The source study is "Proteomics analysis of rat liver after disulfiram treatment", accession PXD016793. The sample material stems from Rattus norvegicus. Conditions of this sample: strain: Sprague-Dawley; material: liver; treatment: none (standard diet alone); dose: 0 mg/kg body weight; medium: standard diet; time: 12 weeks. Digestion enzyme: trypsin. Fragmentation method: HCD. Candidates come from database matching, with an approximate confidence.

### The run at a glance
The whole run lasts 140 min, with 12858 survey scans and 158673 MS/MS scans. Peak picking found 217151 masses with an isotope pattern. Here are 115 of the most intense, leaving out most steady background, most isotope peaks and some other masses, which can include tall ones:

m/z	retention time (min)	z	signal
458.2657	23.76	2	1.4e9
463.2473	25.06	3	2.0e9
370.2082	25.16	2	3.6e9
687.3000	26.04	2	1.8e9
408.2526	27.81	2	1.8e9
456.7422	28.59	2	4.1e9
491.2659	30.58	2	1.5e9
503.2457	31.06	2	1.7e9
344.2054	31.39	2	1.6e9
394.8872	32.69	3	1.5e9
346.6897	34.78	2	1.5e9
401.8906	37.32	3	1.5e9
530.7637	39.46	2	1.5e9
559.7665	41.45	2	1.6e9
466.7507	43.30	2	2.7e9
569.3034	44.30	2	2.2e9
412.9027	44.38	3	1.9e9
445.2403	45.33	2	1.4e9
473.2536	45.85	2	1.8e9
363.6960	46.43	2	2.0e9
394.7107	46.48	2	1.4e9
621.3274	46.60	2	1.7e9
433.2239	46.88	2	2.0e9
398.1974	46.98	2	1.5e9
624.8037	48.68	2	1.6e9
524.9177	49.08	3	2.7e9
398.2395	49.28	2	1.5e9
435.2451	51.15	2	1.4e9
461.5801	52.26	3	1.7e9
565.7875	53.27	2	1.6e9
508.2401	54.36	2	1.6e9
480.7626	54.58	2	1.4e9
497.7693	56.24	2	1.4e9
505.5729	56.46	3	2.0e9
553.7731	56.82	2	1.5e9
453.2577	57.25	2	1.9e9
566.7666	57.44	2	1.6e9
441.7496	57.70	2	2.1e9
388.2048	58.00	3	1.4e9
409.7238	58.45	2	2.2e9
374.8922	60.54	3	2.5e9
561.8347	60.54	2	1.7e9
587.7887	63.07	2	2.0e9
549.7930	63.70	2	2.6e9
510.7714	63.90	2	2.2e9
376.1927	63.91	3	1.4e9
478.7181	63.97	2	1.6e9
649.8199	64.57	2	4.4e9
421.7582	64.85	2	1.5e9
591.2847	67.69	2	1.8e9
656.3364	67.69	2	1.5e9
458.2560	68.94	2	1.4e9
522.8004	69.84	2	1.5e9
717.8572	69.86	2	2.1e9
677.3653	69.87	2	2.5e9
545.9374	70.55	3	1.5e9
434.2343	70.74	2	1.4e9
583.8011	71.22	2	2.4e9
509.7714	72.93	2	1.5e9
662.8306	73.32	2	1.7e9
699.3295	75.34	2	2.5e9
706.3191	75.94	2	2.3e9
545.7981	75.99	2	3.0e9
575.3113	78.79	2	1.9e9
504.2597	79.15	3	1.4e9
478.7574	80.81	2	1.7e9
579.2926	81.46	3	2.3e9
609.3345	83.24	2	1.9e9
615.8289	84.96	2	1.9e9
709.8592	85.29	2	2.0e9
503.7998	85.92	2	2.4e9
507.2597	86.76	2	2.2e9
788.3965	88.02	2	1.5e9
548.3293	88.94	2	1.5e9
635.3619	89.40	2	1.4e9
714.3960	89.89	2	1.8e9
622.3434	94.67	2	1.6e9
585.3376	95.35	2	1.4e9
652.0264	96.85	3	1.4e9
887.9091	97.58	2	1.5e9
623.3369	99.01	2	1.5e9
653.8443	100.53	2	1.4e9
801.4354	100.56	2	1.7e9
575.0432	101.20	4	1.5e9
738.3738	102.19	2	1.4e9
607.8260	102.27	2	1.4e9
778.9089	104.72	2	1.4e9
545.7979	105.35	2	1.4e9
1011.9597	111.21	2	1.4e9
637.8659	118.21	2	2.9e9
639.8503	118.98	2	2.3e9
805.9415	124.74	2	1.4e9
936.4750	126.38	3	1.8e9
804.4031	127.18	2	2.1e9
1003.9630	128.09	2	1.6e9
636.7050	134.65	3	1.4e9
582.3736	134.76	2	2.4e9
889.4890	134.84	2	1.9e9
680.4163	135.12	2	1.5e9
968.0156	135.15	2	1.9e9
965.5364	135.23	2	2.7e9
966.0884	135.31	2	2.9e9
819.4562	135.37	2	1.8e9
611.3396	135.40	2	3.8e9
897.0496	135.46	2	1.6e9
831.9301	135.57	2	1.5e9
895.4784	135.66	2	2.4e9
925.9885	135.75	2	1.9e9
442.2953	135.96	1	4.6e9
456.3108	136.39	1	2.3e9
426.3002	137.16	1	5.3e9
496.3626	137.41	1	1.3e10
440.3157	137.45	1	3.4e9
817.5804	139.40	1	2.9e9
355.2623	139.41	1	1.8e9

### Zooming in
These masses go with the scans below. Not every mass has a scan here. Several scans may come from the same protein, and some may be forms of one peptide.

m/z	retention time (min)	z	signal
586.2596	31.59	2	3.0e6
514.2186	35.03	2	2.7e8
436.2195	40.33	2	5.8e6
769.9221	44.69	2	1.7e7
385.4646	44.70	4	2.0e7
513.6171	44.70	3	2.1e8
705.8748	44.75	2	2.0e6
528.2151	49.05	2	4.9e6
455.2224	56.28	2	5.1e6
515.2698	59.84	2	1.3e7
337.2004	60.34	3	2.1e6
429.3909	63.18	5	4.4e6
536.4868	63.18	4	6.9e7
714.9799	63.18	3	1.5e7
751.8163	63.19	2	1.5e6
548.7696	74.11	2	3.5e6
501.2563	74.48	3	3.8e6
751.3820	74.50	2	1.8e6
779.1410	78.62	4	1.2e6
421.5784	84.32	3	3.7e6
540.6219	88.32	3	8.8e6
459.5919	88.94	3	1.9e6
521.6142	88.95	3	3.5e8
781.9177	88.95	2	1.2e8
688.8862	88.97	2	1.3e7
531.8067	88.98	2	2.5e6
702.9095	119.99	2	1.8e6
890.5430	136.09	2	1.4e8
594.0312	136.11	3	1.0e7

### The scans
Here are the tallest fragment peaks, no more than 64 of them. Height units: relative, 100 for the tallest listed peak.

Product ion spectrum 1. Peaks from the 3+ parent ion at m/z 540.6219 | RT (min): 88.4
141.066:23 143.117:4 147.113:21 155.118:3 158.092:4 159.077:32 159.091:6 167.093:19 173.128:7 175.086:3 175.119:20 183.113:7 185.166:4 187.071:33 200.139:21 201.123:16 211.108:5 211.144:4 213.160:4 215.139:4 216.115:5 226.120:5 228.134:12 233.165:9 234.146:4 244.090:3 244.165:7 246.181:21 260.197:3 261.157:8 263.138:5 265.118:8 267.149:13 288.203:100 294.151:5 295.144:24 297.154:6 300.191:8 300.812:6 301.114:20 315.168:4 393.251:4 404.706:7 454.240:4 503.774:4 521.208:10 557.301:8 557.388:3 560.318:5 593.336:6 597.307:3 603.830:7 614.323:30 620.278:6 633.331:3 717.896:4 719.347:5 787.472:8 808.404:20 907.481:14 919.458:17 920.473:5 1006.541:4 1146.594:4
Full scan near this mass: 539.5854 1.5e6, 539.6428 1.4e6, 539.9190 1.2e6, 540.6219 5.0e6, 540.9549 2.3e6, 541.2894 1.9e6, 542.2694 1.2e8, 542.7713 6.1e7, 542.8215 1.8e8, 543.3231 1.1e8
Identified fragments: 175.119 (y1) | 288.203 (y2) | 557.301 (y5) | 808.404 (y7) | 404.706 (y7^2) | 907.481 (y8) | 454.240 (y8^2) | 560.318 (y10^2) | 603.830 (y11^2) | 187.071 (b2) | 301.114 (b3) | 614.323 (b6) | 1006.541 (b9) | 503.774 (b9^2) | 158.092 (y1-NH3) | 597.307 (y6-NH3) | 159.077 (a2) | 173.128 (int LS-CO) | 183.113 (int LS-H2O) | 185.166 (int LV-CO) | 200.139 (int NL-CO) | 201.123 (int LS) | 213.160 (int LV) | 228.134 (int NL) | 297.154 (int NLS-H2O) | 300.191 (int SLV) | 315.168 (int NLS)
Putative peptide: GENLSLVVH(cam)GPGDIR
Match probability: 0.75
From: Sorbitol dehydrogenase (Sord, P27867), if the peptide is right

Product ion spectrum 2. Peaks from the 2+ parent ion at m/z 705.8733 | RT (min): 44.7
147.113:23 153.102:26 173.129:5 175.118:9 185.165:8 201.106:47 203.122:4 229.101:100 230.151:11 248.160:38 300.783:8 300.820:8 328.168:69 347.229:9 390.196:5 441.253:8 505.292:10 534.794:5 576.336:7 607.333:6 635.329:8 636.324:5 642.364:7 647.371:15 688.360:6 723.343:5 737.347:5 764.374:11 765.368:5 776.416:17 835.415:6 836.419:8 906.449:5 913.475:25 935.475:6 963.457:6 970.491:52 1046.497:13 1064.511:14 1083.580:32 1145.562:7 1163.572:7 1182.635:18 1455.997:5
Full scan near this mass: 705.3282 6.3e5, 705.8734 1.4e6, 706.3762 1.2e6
Identified fragments: 147.113 (y1) | 248.160 (y2) | 347.229 (y3) | 505.292 (y5) | 576.336 (y6) | 647.371 (y7) | 776.416 (y8) | 913.475 (y9) | 970.491 (y10) | 1083.580 (y11) | 1182.635 (y12) | 229.101 (b2) | 328.168 (b3) | 441.253 (b4) | 635.329 (b6) | 764.374 (b7) | 835.415 (b8) | 906.449 (b9) | 963.457 (b10) | 1064.511 (b11) | 1163.572 (b12) | 230.151 (y2-H2O) | 1046.497 (b11-H2O) | 1145.562 (b12-H2O) | 201.106 (a2) | 607.333 (a6) | 935.475 (a10)
Putative peptide: PMVLGHEAAGTVTK
Match probability: 0.99
From: Sorbitol dehydrogenase (Sord, P27867)

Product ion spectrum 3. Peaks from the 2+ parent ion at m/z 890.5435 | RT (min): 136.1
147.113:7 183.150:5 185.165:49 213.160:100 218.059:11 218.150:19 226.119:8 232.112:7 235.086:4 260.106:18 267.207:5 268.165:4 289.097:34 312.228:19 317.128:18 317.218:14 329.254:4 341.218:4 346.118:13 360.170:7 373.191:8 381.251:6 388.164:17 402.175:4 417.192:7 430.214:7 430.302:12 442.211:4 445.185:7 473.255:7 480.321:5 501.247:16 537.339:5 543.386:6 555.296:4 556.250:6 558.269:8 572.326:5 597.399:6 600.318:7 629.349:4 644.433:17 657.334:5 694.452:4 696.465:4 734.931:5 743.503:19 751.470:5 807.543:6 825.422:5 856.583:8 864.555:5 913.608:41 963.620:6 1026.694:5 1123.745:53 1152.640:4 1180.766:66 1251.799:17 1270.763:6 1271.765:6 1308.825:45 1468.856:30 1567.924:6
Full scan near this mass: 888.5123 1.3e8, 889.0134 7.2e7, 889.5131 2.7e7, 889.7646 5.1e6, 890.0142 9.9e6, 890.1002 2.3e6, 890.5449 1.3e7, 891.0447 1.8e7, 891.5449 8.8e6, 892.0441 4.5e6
Identified fragments: 147.113 (y1) | 218.150 (y2) | 317.218 (y3) | 430.302 (y4) | 543.386 (y5) | 644.433 (y6) | 743.503 (y7) | 856.583 (y8) | 913.608 (y9) | 1026.694 (y10) | 1123.745 (y11) | 1180.766 (y12) | 1251.799 (y13) | 1308.825 (y14) | 1468.856 (y15) | 734.931 (y15^2) | 1567.924 (y16) | 213.160 (b2) | 312.228 (b3) | 600.318 (b6) | 657.334 (b7) | 185.165 (a2) | 572.326 (a6) | 218.059 (int C(cam)G) | 226.119 (int AGP) | 232.112 (int VC(cam)-CO) | 260.106 (int VC(cam)) | 268.165 (int GPI) | 289.097 (int C(cam)GA) | 317.128 (int VC(cam)G) | 346.118 (int C(cam)GAG) | 373.191 (int LVC(cam)) | 381.251 (int PIGI) | 388.164 (int VC(cam)GA) | 430.214 (int LVC(cam)G) | 480.321 (int PIGIV)
Putative peptide: VLVC(cam)GAGPIGIVTLLVAK
Match probability: 0.99
From: Sorbitol dehydrogenase (Sord, P27867)

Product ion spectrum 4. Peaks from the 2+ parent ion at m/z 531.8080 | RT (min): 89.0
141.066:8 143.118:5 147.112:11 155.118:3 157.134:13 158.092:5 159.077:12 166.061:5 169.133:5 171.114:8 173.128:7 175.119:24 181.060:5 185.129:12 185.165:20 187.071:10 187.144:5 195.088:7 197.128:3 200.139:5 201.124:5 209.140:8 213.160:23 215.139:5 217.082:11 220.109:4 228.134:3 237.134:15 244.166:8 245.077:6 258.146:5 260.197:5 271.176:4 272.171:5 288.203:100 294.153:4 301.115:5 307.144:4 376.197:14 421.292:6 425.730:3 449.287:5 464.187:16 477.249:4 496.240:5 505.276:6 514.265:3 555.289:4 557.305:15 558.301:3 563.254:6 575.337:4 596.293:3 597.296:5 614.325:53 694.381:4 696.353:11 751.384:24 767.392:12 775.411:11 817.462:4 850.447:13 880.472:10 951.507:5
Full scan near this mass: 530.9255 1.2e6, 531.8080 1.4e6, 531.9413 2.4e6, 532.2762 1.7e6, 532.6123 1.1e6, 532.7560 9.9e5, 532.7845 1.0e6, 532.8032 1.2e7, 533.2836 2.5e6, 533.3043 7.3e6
Identified fragments: 175.119 (y1) | 288.203 (y2) | 557.305 (y5) | 614.325 (y6) | 751.384 (y7) | 376.197 (y7^2) | 850.447 (y8) | 425.730 (y8^2) | 213.160 (b2) | 449.287 (b4) | 775.411 (b8) | 158.092 (y1-NH3) | 271.176 (y2-NH3) | 597.296 (y6-NH3) | 185.165 (a2) | 421.292 (a4) | 195.088 (int HG) | 209.140 (int VH-CO) | 237.134 (int VH)
Putative peptide: LVVHGPGDIR
Match probability: 0.99
From: Sorbitol dehydrogenase (Sord, P27867)

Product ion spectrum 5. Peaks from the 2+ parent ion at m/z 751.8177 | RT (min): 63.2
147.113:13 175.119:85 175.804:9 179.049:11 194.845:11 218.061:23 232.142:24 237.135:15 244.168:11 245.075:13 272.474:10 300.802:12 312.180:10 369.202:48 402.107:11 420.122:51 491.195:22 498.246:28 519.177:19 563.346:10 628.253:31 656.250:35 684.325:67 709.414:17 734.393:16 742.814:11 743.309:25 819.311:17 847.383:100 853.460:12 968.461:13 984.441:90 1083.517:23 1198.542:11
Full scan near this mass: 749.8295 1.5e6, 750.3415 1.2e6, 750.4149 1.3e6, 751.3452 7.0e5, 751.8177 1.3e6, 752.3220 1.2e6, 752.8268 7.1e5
Identified fragments: 175.119 (y1) | 232.142 (y2) | 369.202 (y3) | 498.246 (y4) | 684.325 (y5) | 847.383 (y6) | 984.441 (y7) | 1083.517 (y8) | 1198.542 (y9) | 218.061 (b2) | 420.122 (b4) | 656.250 (b6) | 819.311 (b7) | 402.107 (b4-H2O) | 628.253 (a6) | 742.814 (prec-H2O^2) | 743.309 (prec-NH3^2) | 237.135 (int VH)
Putative peptide: C(cam)GSDVHYWEHGR
Match probability: 0.99
From: Sorbitol dehydrogenase (Sord, P27867)

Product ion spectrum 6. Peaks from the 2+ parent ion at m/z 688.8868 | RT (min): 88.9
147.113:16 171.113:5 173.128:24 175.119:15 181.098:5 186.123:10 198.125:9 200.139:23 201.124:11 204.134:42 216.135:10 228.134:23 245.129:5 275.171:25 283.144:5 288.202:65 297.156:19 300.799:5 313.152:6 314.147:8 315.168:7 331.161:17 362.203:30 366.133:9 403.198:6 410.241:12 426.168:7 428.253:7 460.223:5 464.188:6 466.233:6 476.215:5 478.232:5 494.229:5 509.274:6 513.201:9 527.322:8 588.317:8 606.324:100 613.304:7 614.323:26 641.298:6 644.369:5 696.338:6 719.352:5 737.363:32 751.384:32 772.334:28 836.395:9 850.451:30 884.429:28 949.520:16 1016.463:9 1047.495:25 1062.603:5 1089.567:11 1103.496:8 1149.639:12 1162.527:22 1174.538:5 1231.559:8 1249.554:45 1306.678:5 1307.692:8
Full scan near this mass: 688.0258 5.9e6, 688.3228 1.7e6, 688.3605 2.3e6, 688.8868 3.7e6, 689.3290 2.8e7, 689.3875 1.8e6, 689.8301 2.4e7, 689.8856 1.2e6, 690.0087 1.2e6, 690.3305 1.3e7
Relative to scan 4, the neutral mass is about 314.16 Da heavier. The two peak together, so the shorter may have broken off the longer in the ion source. Shared peaks include scan 4's y1, y2, y6, y7 and y8. Moved by the same mass: scan 4's b2 to 527.322 (b5 here), b8 to 1089.567 (b11 here).
Identified fragments: 175.119 (y1) | 288.202 (y2) | 614.323 (y6) | 751.384 (y7) | 850.451 (y8) | 949.520 (y9) | 1062.603 (y10) | 1149.639 (y11) | 228.134 (b2) | 315.168 (b3) | 428.253 (b4) | 527.322 (b5) | 1089.567 (b11) | 297.156 (b3-H2O) | 410.241 (b4-H2O) | 200.139 (a2)
Putative peptide: NLSLVVHGPGDIR
Match probability: 0.99
From: Sorbitol dehydrogenase (Sord, P27867)

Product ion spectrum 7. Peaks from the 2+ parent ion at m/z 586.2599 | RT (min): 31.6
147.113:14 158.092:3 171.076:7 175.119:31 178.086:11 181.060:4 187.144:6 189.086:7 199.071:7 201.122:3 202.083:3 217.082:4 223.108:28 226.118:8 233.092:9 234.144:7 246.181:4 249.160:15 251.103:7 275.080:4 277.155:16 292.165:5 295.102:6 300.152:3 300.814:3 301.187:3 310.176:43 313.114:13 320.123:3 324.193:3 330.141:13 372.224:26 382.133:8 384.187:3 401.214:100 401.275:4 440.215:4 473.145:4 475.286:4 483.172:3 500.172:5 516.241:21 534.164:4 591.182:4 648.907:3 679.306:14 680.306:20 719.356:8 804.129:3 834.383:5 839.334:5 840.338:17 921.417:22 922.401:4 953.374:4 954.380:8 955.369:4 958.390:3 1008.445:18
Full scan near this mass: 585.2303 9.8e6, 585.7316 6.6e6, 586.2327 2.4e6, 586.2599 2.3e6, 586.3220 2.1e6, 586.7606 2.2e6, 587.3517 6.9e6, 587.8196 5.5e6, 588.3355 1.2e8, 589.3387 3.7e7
Identified fragments: 147.113 (y1) | 234.144 (y2) | 475.286 (y4) | 719.356 (y6) | 834.383 (y7) | 921.417 (y8) | 1008.445 (y9) | 251.103 (b2) | 233.092 (b2-H2O) | 320.123 (b3-H2O) | 223.108 (a2)
Putative peptide: YSSDEDLQSK
Match probability: 0.99
From: Allograft inflammatory factor 1 (Aif1, P55009)

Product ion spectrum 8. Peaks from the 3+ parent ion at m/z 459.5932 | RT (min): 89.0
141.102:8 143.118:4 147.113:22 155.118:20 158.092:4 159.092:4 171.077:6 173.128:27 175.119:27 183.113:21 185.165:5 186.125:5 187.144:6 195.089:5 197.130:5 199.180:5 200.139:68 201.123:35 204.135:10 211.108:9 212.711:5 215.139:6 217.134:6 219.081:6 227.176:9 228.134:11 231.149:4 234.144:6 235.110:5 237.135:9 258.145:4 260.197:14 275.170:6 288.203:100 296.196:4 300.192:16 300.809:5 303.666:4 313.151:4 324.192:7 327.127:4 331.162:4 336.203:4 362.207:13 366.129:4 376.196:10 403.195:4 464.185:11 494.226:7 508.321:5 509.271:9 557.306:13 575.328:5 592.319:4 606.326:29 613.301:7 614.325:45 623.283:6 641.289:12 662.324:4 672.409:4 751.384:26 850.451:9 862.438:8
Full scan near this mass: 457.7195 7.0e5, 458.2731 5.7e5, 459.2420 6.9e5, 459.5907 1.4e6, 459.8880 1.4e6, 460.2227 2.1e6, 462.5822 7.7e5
The same neutral mass as scan 6, at another charge and at about the same time. Recurring here: that scan's b2, y1, y2, y6, y7 and y8.
Identified fragments: 175.119 (y1) | 288.203 (y2) | 557.306 (y5) | 614.325 (y6) | 751.384 (y7) | 376.196 (y7^2) | 850.451 (y8) | 228.134 (b2) | 158.092 (y1-NH3) | 211.108 (b2-NH3) | 200.139 (a2) | 173.128 (int LS-CO) | 183.113 (int LS-H2O) | 195.089 (int HG) | 201.123 (int LS) | 237.135 (int VH) | 300.192 (int SLV) | 327.127 (int GPGD) | 336.203 (int VVH)
Putative peptide: NLSLVVHGPGDIR
Match probability: 0.99
From: Sorbitol dehydrogenase (Sord, P27867)

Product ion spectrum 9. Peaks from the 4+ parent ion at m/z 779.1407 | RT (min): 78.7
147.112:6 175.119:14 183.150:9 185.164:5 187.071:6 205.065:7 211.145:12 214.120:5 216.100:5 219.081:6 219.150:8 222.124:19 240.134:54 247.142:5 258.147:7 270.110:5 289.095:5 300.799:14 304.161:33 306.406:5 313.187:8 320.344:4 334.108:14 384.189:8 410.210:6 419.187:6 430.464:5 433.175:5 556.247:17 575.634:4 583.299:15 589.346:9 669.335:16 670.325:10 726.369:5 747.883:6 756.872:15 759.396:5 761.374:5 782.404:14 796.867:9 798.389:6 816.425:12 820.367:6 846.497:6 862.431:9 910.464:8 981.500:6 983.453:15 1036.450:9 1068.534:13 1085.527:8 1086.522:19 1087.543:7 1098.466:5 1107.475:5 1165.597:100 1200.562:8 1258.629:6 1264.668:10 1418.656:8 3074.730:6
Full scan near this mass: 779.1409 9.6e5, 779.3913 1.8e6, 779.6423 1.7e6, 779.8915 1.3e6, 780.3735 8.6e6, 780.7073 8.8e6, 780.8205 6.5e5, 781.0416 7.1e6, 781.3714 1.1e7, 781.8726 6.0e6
Identified fragments: 175.119 (y1) | 304.161 (y2) | 419.187 (y3) | 556.247 (y4) | 669.335 (y5) | 782.404 (y6) | 910.464 (y7) | 981.500 (y8) | 1068.534 (y9) | 1165.597 (y10) | 583.299 (y10^2) | 1264.668 (y11) | 258.147 (b2) | 846.497 (b7) | 270.110 (y4-NH3^2) | 240.134 (b2-H2O) | 183.150 (int PL-CO) | 187.071 (int GE) | 205.065 (int M(ox)G) | 211.145 (int PL) | 216.100 (int SQ) | 219.081 (int AM(ox)) | 313.187 (int AQI) | 334.108 (int M(ox)GE) | 384.189 (int PSAQ) | 433.175 (int M(ox)GEV) | 589.346 (int PLIQH)
Putative peptide: EKPLIQHPTDSQAAM(ox)GEVPSAQILHDER
Match probability: 0.90
From: Diaphanous-related formin 2 (Diaph2, A0A8I5ZUN2)

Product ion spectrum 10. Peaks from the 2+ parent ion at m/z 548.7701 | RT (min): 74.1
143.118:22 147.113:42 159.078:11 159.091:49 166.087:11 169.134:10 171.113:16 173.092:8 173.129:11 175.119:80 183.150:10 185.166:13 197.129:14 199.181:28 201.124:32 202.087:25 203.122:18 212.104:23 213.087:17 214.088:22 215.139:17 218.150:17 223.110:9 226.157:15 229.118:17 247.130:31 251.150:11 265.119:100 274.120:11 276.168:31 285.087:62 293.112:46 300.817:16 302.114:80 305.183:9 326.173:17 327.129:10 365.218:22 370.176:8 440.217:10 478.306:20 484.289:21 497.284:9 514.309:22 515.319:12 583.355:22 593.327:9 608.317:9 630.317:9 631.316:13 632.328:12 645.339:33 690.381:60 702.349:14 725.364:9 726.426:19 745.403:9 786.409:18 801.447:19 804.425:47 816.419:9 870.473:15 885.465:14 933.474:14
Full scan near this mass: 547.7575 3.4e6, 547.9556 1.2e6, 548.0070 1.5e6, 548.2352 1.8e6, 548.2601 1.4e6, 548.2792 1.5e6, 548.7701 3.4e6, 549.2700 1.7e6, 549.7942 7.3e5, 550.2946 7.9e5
Identified fragments: 147.113 (y1) | 218.150 (y2) | 365.218 (y3) | 478.306 (y4) | 593.327 (y5) | 690.381 (y6) | 804.425 (y7) | 933.474 (y8) | 293.112 (b2) | 201.124 (y2-NH3) | 786.409 (y7-H2O) | 265.119 (a2) | 326.173 (int PDL) | 327.129 (int NPD) | 440.217 (int NPDL)
Putative peptide: YENPDLFAK
Match probability: 0.99
From: Diaphanous-related formin 2 (Diaph2, A0A8I5ZUN2)

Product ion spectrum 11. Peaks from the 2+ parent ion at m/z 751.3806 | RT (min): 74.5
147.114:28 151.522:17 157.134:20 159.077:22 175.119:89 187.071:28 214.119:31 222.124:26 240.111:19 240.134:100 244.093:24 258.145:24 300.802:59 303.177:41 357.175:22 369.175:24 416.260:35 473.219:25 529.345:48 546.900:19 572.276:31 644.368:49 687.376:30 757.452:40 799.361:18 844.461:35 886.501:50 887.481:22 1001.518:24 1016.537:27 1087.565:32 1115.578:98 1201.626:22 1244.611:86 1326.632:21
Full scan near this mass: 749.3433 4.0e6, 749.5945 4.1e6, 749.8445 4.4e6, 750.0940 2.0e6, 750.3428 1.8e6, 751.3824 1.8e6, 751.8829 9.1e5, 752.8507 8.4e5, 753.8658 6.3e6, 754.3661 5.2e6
Identified fragments: 175.119 (y1) | 416.260 (y3) | 529.345 (y4) | 644.368 (y5) | 757.452 (y6) | 886.501 (y7) | 1001.518 (y8) | 1115.578 (y9) | 1244.611 (y10) | 258.145 (b2) | 240.134 (b2-H2O) | 369.175 (b3-H2O) | 244.093 (int EN) | 357.175 (int DIQ)
Putative peptide: EKENDELDIQLR
Match probability: 0.99
From: Diaphanous-related formin 2 (Diaph2, A0A8I5ZUN2)

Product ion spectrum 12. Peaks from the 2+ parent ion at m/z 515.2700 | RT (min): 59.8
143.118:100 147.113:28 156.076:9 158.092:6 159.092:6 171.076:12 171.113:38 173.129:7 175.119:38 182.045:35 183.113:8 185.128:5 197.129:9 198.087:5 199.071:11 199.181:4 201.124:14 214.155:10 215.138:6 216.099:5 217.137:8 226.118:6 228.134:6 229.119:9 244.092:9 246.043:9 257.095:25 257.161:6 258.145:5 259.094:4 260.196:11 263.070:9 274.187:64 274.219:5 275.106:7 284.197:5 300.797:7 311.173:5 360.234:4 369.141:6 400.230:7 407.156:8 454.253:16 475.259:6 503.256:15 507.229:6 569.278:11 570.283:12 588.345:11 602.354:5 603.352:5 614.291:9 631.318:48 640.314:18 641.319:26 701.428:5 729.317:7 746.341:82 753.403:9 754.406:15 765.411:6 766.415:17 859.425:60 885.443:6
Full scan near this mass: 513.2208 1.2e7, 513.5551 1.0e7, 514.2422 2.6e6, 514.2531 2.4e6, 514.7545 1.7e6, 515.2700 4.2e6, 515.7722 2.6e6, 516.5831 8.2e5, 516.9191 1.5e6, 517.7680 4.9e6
Identified fragments: 175.119 (y1) | 274.187 (y2) | 503.256 (y4) | 631.318 (y5) | 746.341 (y6) | 859.425 (y7) | 171.113 (b2) | 284.197 (b3) | 641.319 (b6) | 158.092 (y1-NH3) | 257.161 (y2-NH3) | 614.291 (y5-NH3) | 729.317 (y6-NH3) | 143.118 (a2) | 201.124 (int LD-CO) | 216.099 (int DQ-CO) | 229.119 (int LD) | 244.092 (int DQ)
Putative peptide: GILDQNDVR
Match probability: 0.99
From: Prostamide/prostaglandin F synthase (Prxl2b, D3ZVR7)

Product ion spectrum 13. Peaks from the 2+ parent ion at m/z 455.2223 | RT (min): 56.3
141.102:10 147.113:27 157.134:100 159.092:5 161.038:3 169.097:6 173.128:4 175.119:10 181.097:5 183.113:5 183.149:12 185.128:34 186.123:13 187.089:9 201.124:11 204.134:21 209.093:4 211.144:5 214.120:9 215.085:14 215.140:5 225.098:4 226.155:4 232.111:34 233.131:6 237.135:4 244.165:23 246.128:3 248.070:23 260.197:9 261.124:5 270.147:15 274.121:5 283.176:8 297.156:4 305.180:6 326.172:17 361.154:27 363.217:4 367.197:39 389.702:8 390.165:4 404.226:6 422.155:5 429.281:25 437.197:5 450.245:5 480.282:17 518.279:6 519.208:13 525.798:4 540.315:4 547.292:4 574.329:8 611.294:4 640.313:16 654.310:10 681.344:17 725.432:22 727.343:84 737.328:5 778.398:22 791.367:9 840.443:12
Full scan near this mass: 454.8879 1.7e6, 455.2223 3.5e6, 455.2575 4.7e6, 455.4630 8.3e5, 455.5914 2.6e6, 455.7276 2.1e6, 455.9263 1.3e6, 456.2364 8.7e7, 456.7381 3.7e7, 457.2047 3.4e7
Identified fragments: 147.113 (y1) | 260.197 (y2) | 518.279 (y4) | 681.344 (y5) | 778.398 (y6) | 389.702 (y6^2)
Putative peptide: MPYEEIK
Match probability: 0.90
From: Diaphanous-related formin 2 (Diaph2, A0A8I5ZUN2)

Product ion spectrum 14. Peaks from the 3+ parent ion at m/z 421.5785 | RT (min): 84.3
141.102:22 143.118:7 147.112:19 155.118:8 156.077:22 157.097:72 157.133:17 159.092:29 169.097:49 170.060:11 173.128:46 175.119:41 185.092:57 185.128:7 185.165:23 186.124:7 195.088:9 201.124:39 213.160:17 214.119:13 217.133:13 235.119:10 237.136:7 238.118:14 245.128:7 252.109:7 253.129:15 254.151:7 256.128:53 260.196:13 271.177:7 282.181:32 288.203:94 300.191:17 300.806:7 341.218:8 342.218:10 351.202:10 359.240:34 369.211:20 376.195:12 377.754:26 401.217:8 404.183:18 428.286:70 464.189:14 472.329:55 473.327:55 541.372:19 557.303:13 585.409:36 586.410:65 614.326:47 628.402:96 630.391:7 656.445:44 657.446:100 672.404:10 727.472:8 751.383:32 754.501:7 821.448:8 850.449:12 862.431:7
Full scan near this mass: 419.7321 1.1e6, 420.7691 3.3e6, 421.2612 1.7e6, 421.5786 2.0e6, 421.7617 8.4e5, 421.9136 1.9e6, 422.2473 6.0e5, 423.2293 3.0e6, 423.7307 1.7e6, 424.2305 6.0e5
Compared with scan 8, this peptide measures about 114.04 Da lighter. Shared peaks include scan 8's y1, y2, y5, y6, y7, y7^2 and y8.
Identified fragments: 175.119 (y1) | 288.203 (y2) | 557.303 (y5) | 614.326 (y6) | 751.383 (y7) | 376.195 (y7^2) | 850.449 (y8) | 201.124 (b2) | 271.177 (y2-NH3) | 173.128 (a2) | 282.181 (int SLV-H2O) | 300.191 (int SLV)
Putative peptide: LSLVVHGPGDIR
Match probability: 0.95
From: Sorbitol dehydrogenase (Sord, P27867)

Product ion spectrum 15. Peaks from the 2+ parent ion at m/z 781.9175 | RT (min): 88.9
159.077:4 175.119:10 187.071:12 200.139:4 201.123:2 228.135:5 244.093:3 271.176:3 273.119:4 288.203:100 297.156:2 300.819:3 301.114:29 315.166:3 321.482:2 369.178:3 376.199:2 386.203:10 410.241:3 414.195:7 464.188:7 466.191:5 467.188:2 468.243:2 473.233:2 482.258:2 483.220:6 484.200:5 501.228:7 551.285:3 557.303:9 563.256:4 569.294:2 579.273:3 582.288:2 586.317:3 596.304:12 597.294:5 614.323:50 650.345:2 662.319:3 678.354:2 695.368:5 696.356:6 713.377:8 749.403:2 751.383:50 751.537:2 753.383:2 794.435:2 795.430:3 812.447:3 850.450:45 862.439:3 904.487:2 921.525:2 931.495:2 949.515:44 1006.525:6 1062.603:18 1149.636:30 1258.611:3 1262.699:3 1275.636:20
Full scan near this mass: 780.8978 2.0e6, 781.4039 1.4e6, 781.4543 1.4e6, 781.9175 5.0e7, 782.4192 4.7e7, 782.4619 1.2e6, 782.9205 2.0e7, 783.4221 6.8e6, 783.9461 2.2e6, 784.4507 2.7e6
Compared with scan 6, the neutral mass is about 186.06 Da heavier. The two peak together, so the shorter may have broken off the longer in the ion source. The peaks in common include scan 6's y1, y2, y7, y8, y10 and y11. Moved by the same mass: that scan's b2 to 414.195 (b4 here), b3 to 501.228 (b5 here), b4 to 614.323 (b6 here), b5 to 713.377 (b7 here), b11 to 1275.636 (b13 here).
Identified fragments: 175.119 (y1) | 288.203 (y2) | 557.303 (y5) | 751.383 (y7) | 376.199 (y7^2) | 850.450 (y8) | 1062.603 (y10) | 1149.636 (y11) | 1262.699 (y12) | 187.071 (b2) | 301.114 (b3) | 414.195 (b4) | 501.228 (b5) | 614.323 (b6) | 713.377 (b7) | 812.447 (b8) | 949.515 (b9) | 1006.525 (b10) | 1275.636 (b13) | 271.176 (y2-NH3) | 386.203 (y3-NH3) | 483.220 (b5-H2O) | 484.200 (b5-NH3) | 596.304 (b6-H2O) | 597.294 (b6-NH3) | 695.368 (b7-H2O) | 696.356 (b7-NH3) | 794.435 (b8-H2O) | 795.430 (b8-NH3) | 931.495 (b9-H2O) | 1258.611 (b13-NH3) | 159.077 (a2) | 273.119 (a3) | 473.233 (a5) | 586.317 (a6) | 200.139 (int NL-CO) | 201.123 (int LS) | 228.135 (int NL) | 244.093 (int EN) | 297.156 (int NLS-H2O) | 315.166 (int NLS)
Putative peptide: GENLSLVVHGPGDIR
Match probability: 0.99
From: Sorbitol dehydrogenase (Sord, P27867)

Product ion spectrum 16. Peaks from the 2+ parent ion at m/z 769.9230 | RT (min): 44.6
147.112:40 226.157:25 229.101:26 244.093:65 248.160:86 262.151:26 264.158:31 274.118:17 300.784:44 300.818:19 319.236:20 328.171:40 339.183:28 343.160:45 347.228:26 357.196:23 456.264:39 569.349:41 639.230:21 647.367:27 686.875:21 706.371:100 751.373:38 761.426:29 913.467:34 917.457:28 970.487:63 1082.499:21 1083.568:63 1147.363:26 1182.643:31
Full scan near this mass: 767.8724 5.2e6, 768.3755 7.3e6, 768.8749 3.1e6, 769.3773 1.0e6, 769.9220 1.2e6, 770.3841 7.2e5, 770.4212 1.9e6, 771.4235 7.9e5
Compared with scan 2, this peptide measures about 128.10 Da heavier. Shared peaks include scan 2's y1, y2, y3, y7, y9, y10, y11 and y12. Shifted by that mass: scan 2's b2 to 357.196 (b3 here), b3 to 456.264 (b4 here), b4 to 569.349 (b5 here).
Identified fragments: 147.112 (y1) | 248.160 (y2) | 347.228 (y3) | 647.367 (y7) | 913.467 (y9) | 970.487 (y10) | 1083.568 (y11) | 1182.643 (y12) | 226.157 (b2) | 357.196 (b3) | 456.264 (b4) | 569.349 (b5) | 339.183 (b3-H2O) | 229.101 (int PM)
Putative peptide: KPMVLGHEAAGTVTK
Match probability: 0.99
From: Sorbitol dehydrogenase (Sord, P27867)

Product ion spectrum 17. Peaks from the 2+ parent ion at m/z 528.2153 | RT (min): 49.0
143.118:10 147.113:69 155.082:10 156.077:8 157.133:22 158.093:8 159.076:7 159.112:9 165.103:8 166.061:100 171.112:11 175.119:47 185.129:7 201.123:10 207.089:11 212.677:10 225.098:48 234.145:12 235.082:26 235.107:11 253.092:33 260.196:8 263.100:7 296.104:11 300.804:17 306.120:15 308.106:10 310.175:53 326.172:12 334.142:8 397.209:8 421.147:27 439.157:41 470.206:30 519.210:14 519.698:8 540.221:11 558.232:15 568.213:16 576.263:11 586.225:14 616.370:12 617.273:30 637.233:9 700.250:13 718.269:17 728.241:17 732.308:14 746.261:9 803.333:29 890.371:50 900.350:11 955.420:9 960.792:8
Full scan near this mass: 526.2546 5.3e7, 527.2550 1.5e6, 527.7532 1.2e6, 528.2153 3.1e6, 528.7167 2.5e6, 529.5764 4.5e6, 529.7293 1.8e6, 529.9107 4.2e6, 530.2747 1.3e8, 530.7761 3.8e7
Identified fragments: 147.113 (y1) | 310.175 (y2) | 470.206 (y3) | 617.273 (y4) | 732.308 (y5) | 803.333 (y6) | 890.371 (y7) | 166.061 (b1) | 253.092 (b2) | 439.157 (b4) | 586.225 (b5) | 746.261 (b6) | 235.082 (b2-H2O) | 306.120 (b3-H2O) | 421.147 (b4-H2O) | 568.213 (b5-H2O) | 728.241 (b6-H2O) | 225.098 (a2) | 558.232 (a5) | 519.210 (prec-H2O^2) | 519.698 (prec-NH3^2) | 159.076 (int SA) | 235.107 (int DF-CO) | 263.100 (int DF) | 308.106 (int FC(cam)) | 334.142 (int ADF)
Putative peptide: (fo)-HSADFC(cam)YK
Match probability: 0.90
From: Sorbitol dehydrogenase (Sord, P27867)

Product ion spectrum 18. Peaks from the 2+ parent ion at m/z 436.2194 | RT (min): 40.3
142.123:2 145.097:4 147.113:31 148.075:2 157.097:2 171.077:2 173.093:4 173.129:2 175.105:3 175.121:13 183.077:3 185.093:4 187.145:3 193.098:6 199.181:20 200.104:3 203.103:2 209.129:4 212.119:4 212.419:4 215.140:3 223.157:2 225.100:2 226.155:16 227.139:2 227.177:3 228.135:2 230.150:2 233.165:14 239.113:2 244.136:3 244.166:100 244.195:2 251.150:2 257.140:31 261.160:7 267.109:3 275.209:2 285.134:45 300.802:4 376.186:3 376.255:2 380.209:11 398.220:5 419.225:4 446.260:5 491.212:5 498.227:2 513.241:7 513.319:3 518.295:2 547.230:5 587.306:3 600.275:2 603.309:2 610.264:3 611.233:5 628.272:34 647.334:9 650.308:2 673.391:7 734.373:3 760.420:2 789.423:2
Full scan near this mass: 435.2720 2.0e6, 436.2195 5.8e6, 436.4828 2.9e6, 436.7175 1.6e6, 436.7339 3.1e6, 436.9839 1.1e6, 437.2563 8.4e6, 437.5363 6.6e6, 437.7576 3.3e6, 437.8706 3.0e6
Identified fragments: 147.113 (y1) | 244.166 (y2) | 587.306 (y5) | 734.373 (y6) | 285.134 (b2) | 398.220 (b3) | 513.241 (b4) | 628.272 (b5) | 226.155 (y2-H2O) | 227.139 (y2-NH3) | 380.209 (b3-H2O) | 610.264 (b5-H2O) | 257.140 (a2) | 600.275 (a5) | 233.165 (int FL-CO) | 261.160 (int FL) | 376.186 (int FLD) | 491.212 (int FLDD)
Putative peptide: HFLDDPK
Match probability: 0.99
From: Allograft inflammatory factor 1 (Aif1, P55009)

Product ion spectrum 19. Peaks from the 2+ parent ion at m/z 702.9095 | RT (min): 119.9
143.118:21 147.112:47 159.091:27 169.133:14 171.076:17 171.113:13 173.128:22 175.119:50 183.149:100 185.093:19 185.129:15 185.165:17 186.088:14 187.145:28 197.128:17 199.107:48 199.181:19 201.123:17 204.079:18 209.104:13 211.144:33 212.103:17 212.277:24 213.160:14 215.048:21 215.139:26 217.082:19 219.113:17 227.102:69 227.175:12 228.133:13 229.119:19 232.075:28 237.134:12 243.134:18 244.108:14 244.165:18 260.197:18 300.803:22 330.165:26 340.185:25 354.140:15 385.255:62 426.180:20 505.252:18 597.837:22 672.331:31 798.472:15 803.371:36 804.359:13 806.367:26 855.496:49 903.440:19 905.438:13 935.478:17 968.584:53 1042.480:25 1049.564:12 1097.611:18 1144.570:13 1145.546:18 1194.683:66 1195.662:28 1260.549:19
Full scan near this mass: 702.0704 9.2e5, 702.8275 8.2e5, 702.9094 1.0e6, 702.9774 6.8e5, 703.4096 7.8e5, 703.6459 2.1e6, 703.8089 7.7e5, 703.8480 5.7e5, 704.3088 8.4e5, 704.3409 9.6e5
Identified fragments: 147.112 (y1) | 260.197 (y2) | 798.472 (y7) | 855.496 (y8) | 968.584 (y9) | 1097.611 (y10) | 1194.683 (y11) | 597.837 (y11^2) | 211.144 (b2) | 183.149 (a2) | 340.185 (int IPE)
Putative peptide: PIPELGPNDVLLK
Match probability: 0.99
From: Sorbitol dehydrogenase (Sord, P27867)

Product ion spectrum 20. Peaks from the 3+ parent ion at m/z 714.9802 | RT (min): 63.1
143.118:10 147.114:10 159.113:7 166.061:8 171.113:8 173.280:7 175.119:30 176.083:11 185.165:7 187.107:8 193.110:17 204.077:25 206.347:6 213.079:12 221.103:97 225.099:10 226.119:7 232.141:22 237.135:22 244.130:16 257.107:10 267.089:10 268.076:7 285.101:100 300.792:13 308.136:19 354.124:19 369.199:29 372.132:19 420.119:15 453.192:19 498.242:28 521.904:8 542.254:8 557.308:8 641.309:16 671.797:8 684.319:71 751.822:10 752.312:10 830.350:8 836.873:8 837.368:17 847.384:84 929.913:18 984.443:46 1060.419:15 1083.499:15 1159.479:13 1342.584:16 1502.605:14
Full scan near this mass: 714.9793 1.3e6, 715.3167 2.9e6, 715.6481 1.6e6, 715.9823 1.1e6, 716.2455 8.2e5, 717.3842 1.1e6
Against scan 5, this peptide measures about 640.30 Da heavier. The two peak together, so the shorter may have broken off the longer in the ion source. Recurring here: that scan's y1, y2, y3, y4, y5, y6, y7 and y8. Moved by the same mass: that scan's b4 to 1060.419 (b10 here).
Identified fragments: 175.119 (y1) | 232.141 (y2) | 369.199 (y3) | 498.242 (y4) | 684.319 (y5) | 847.384 (y6) | 984.443 (y7) | 1083.499 (y8) | 542.254 (y8^2) | 1342.584 (y11) | 671.797 (y11^2) | 1502.605 (y12) | 751.822 (y12^2) | 836.873 (y14^2) | 929.913 (y16^2) | 285.101 (b2) | 372.132 (b3) | 641.309 (b6) | 1060.419 (b10) | 1159.479 (b11) | 830.350 (y6-NH3) | 221.103 (b2-CH4SO) | 267.089 (b2-H2O) | 308.136 (b3-CH4SO) | 354.124 (b3-H2O) | 453.192 (b4-H2O) | 257.107 (a2) | 143.118 (int GI-CO) | 159.113 (int SV-CO) | 171.113 (int GI) | 187.107 (int SV) | 225.099 (int HS) | 226.119 (int SVG-H2O) | 237.135 (int VH) | 244.130 (int SVG) | 420.119 (int C(cam)GSD)
Putative peptide: M(ox)HSVGIC(cam)GSDVHYWEHGR
Match probability: 0.99
From: Sorbitol dehydrogenase (Sord, P27867)

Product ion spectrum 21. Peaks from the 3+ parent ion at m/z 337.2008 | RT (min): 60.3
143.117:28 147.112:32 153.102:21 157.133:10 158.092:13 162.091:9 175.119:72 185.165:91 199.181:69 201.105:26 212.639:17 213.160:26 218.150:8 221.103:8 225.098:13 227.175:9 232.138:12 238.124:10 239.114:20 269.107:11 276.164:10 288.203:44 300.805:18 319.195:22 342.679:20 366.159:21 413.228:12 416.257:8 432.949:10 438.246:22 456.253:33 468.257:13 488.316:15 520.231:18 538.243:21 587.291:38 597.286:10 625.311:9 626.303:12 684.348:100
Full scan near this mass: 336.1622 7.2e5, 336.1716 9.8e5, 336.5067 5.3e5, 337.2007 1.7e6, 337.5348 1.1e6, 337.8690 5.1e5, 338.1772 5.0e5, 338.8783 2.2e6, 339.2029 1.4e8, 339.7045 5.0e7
Identified fragments: 147.112 (y1) | 218.150 (y2) | 319.195 (y3) | 456.253 (y4) | 587.291 (y5) | 684.348 (y6) | 342.679 (y6^2) | 213.160 (b2) | 438.246 (y4-H2O) | 185.165 (a2) | 199.181 (int LI-CO) | 221.103 (int HT-H2O) | 227.175 (int LI) | 239.114 (int HT) | 269.107 (int MH) | 366.159 (int PMH) | 538.243 (int PMHTA)
Putative peptide: VLIPMHTAK
Match probability: 0.99
From: Serine/threonine-protein phosphatase 2A 56 kDa regulatory subunit (Ppp2r5a, D3ZDI7)

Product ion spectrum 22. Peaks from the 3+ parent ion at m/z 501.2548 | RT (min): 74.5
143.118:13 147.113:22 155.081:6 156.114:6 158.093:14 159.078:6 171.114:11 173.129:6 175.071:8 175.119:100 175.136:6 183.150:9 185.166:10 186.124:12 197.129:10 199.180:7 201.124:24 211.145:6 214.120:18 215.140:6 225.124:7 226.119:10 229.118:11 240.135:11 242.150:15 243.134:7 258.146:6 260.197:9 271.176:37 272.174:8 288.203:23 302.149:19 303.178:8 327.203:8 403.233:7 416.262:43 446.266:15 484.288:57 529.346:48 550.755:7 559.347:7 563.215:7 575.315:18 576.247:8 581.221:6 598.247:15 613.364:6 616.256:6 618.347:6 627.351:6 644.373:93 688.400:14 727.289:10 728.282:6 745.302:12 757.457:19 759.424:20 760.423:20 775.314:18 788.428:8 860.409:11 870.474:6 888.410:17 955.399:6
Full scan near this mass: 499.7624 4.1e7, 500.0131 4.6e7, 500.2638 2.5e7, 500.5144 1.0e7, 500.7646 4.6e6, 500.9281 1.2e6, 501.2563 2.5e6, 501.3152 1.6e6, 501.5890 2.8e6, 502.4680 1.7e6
The same neutral mass as scan 11, at another charge and at about the same time. Recurring here: that scan's b2, y1, y3, y4, y5 and y6.
Identified fragments: 175.119 (y1) | 288.203 (y2) | 416.262 (y3) | 529.346 (y4) | 644.373 (y5) | 757.457 (y6) | 258.146 (b2) | 616.256 (b5) | 745.302 (b6) | 158.093 (y1-NH3) | 271.176 (y2-NH3) | 627.351 (y5-NH3) | 240.135 (b2-H2O) | 598.247 (b5-H2O) | 727.289 (b6-H2O) | 955.399 (b8-H2O) | 201.124 (int LD-CO) | 215.140 (int EL-CO) | 225.124 (int EL-H2O) | 229.118 (int LD) | 242.150 (int IQ) | 243.134 (int EL)
Putative peptide: EKENDELDIQLR
Match probability: 0.99
From: Diaphanous-related formin 2 (Diaph2, A0A8I5ZUN2)

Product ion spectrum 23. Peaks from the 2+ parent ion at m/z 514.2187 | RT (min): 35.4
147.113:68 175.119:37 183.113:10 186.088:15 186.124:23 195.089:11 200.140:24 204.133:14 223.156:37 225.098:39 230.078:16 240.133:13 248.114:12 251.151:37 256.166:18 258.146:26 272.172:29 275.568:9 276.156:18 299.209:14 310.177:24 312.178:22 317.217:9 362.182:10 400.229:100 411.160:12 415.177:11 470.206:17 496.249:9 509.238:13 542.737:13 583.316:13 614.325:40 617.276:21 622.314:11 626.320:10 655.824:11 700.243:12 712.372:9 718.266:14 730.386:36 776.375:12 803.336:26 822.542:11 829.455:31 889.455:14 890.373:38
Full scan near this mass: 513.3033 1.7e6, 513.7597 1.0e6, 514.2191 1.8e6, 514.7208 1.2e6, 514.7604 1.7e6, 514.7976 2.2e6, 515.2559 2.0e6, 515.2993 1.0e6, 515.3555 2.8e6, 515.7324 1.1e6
Compared with scan 17, this peptide measures about 27.99 Da lighter. The peaks in common include that scan's y1, y2, y3, y4, y6 and y7. Shifted by that mass: scan 17's b2 to 225.098, b4 to 411.160, b6 to 718.266.
Identified fragments: 147.113 (y1) | 310.177 (y2) | 470.206 (y3) | 617.276 (y4) | 803.336 (y6) | 890.373 (y7) | 225.098 (b2) | 411.160 (b4) | 718.266 (b6) | 700.243 (b6-H2O)
Putative peptide: HSADFC(cam)YK
Match probability: 0.99
From: Sorbitol dehydrogenase (Sord, P27867)

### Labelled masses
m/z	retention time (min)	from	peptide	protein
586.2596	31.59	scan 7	YSSDEDLQSK	Aif1
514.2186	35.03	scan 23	HSADFC(cam)YK	Sord
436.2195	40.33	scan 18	HFLDDPK	Aif1
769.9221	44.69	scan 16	KPMVLGHEAAGTVTK	Sord
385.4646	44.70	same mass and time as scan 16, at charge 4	KPMVLGHEAAGTVTK	Sord
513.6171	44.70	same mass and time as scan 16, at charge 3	KPMVLGHEAAGTVTK	Sord
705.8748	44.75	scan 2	PMVLGHEAAGTVTK	Sord
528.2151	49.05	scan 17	(fo)-HSADFC(cam)YK	Sord
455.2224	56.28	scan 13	MPYEEIK	Diaph2
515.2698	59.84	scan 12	GILDQNDVR	Prxl2b
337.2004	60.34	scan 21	VLIPMHTAK	Ppp2r5a
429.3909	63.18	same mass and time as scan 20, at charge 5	M(ox)HSVGIC(cam)GSDVHYWEHGR	Sord
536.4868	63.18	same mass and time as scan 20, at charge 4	M(ox)HSVGIC(cam)GSDVHYWEHGR	Sord
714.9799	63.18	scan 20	M(ox)HSVGIC(cam)GSDVHYWEHGR	Sord
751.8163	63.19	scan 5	C(cam)GSDVHYWEHGR	Sord
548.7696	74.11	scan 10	YENPDLFAK	Diaph2
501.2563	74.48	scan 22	EKENDELDIQLR	Diaph2
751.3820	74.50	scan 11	EKENDELDIQLR	Diaph2
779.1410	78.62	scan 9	EKPLIQHPTDSQAAM(ox)GEVPSAQILHDER	Diaph2
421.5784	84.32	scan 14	LSLVVHGPGDIR	Sord
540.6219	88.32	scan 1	GENLSLVVH(cam)GPGDIR (uncertain)	Sord, if the peptide is right
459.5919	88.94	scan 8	NLSLVVHGPGDIR	Sord
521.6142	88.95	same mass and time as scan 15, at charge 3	GENLSLVVHGPGDIR	Sord
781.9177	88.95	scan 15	GENLSLVVHGPGDIR	Sord
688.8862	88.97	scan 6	NLSLVVHGPGDIR	Sord
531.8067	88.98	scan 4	LVVHGPGDIR	Sord
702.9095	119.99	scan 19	PIPELGPNDVLLK	Sord
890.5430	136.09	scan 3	VLVC(cam)GAGPIGIVTLLVAK	Sord
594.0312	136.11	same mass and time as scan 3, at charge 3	VLVC(cam)GAGPIGIVTLLVAK	Sord

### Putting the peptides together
- Scans 2, 3, 4, 5, 6, 8, 14, 15, 16, 17, 19, 20 and 23: 11 peptides of Sorbitol dehydrogenase (Sord, P27867). These scans cover residues 7-21, 26-56, 64-78, 135-142 and 176-193 of its 357 residues. Scan 1 may belong here too.
- Scans 7 and 18: 2 peptides of Allograft inflammatory factor 1 (Aif1, P55009). These scans cover residues 30-46 of its 147 residues.
- Scans 9, 10, 11, 13 and 22: 4 peptides of Diaphanous-related formin 2 (Diaph2, A0A8I5ZUN2). These scans cover residues 72-99, 376-387, 665-673 and 726-732 of its 1101 residues.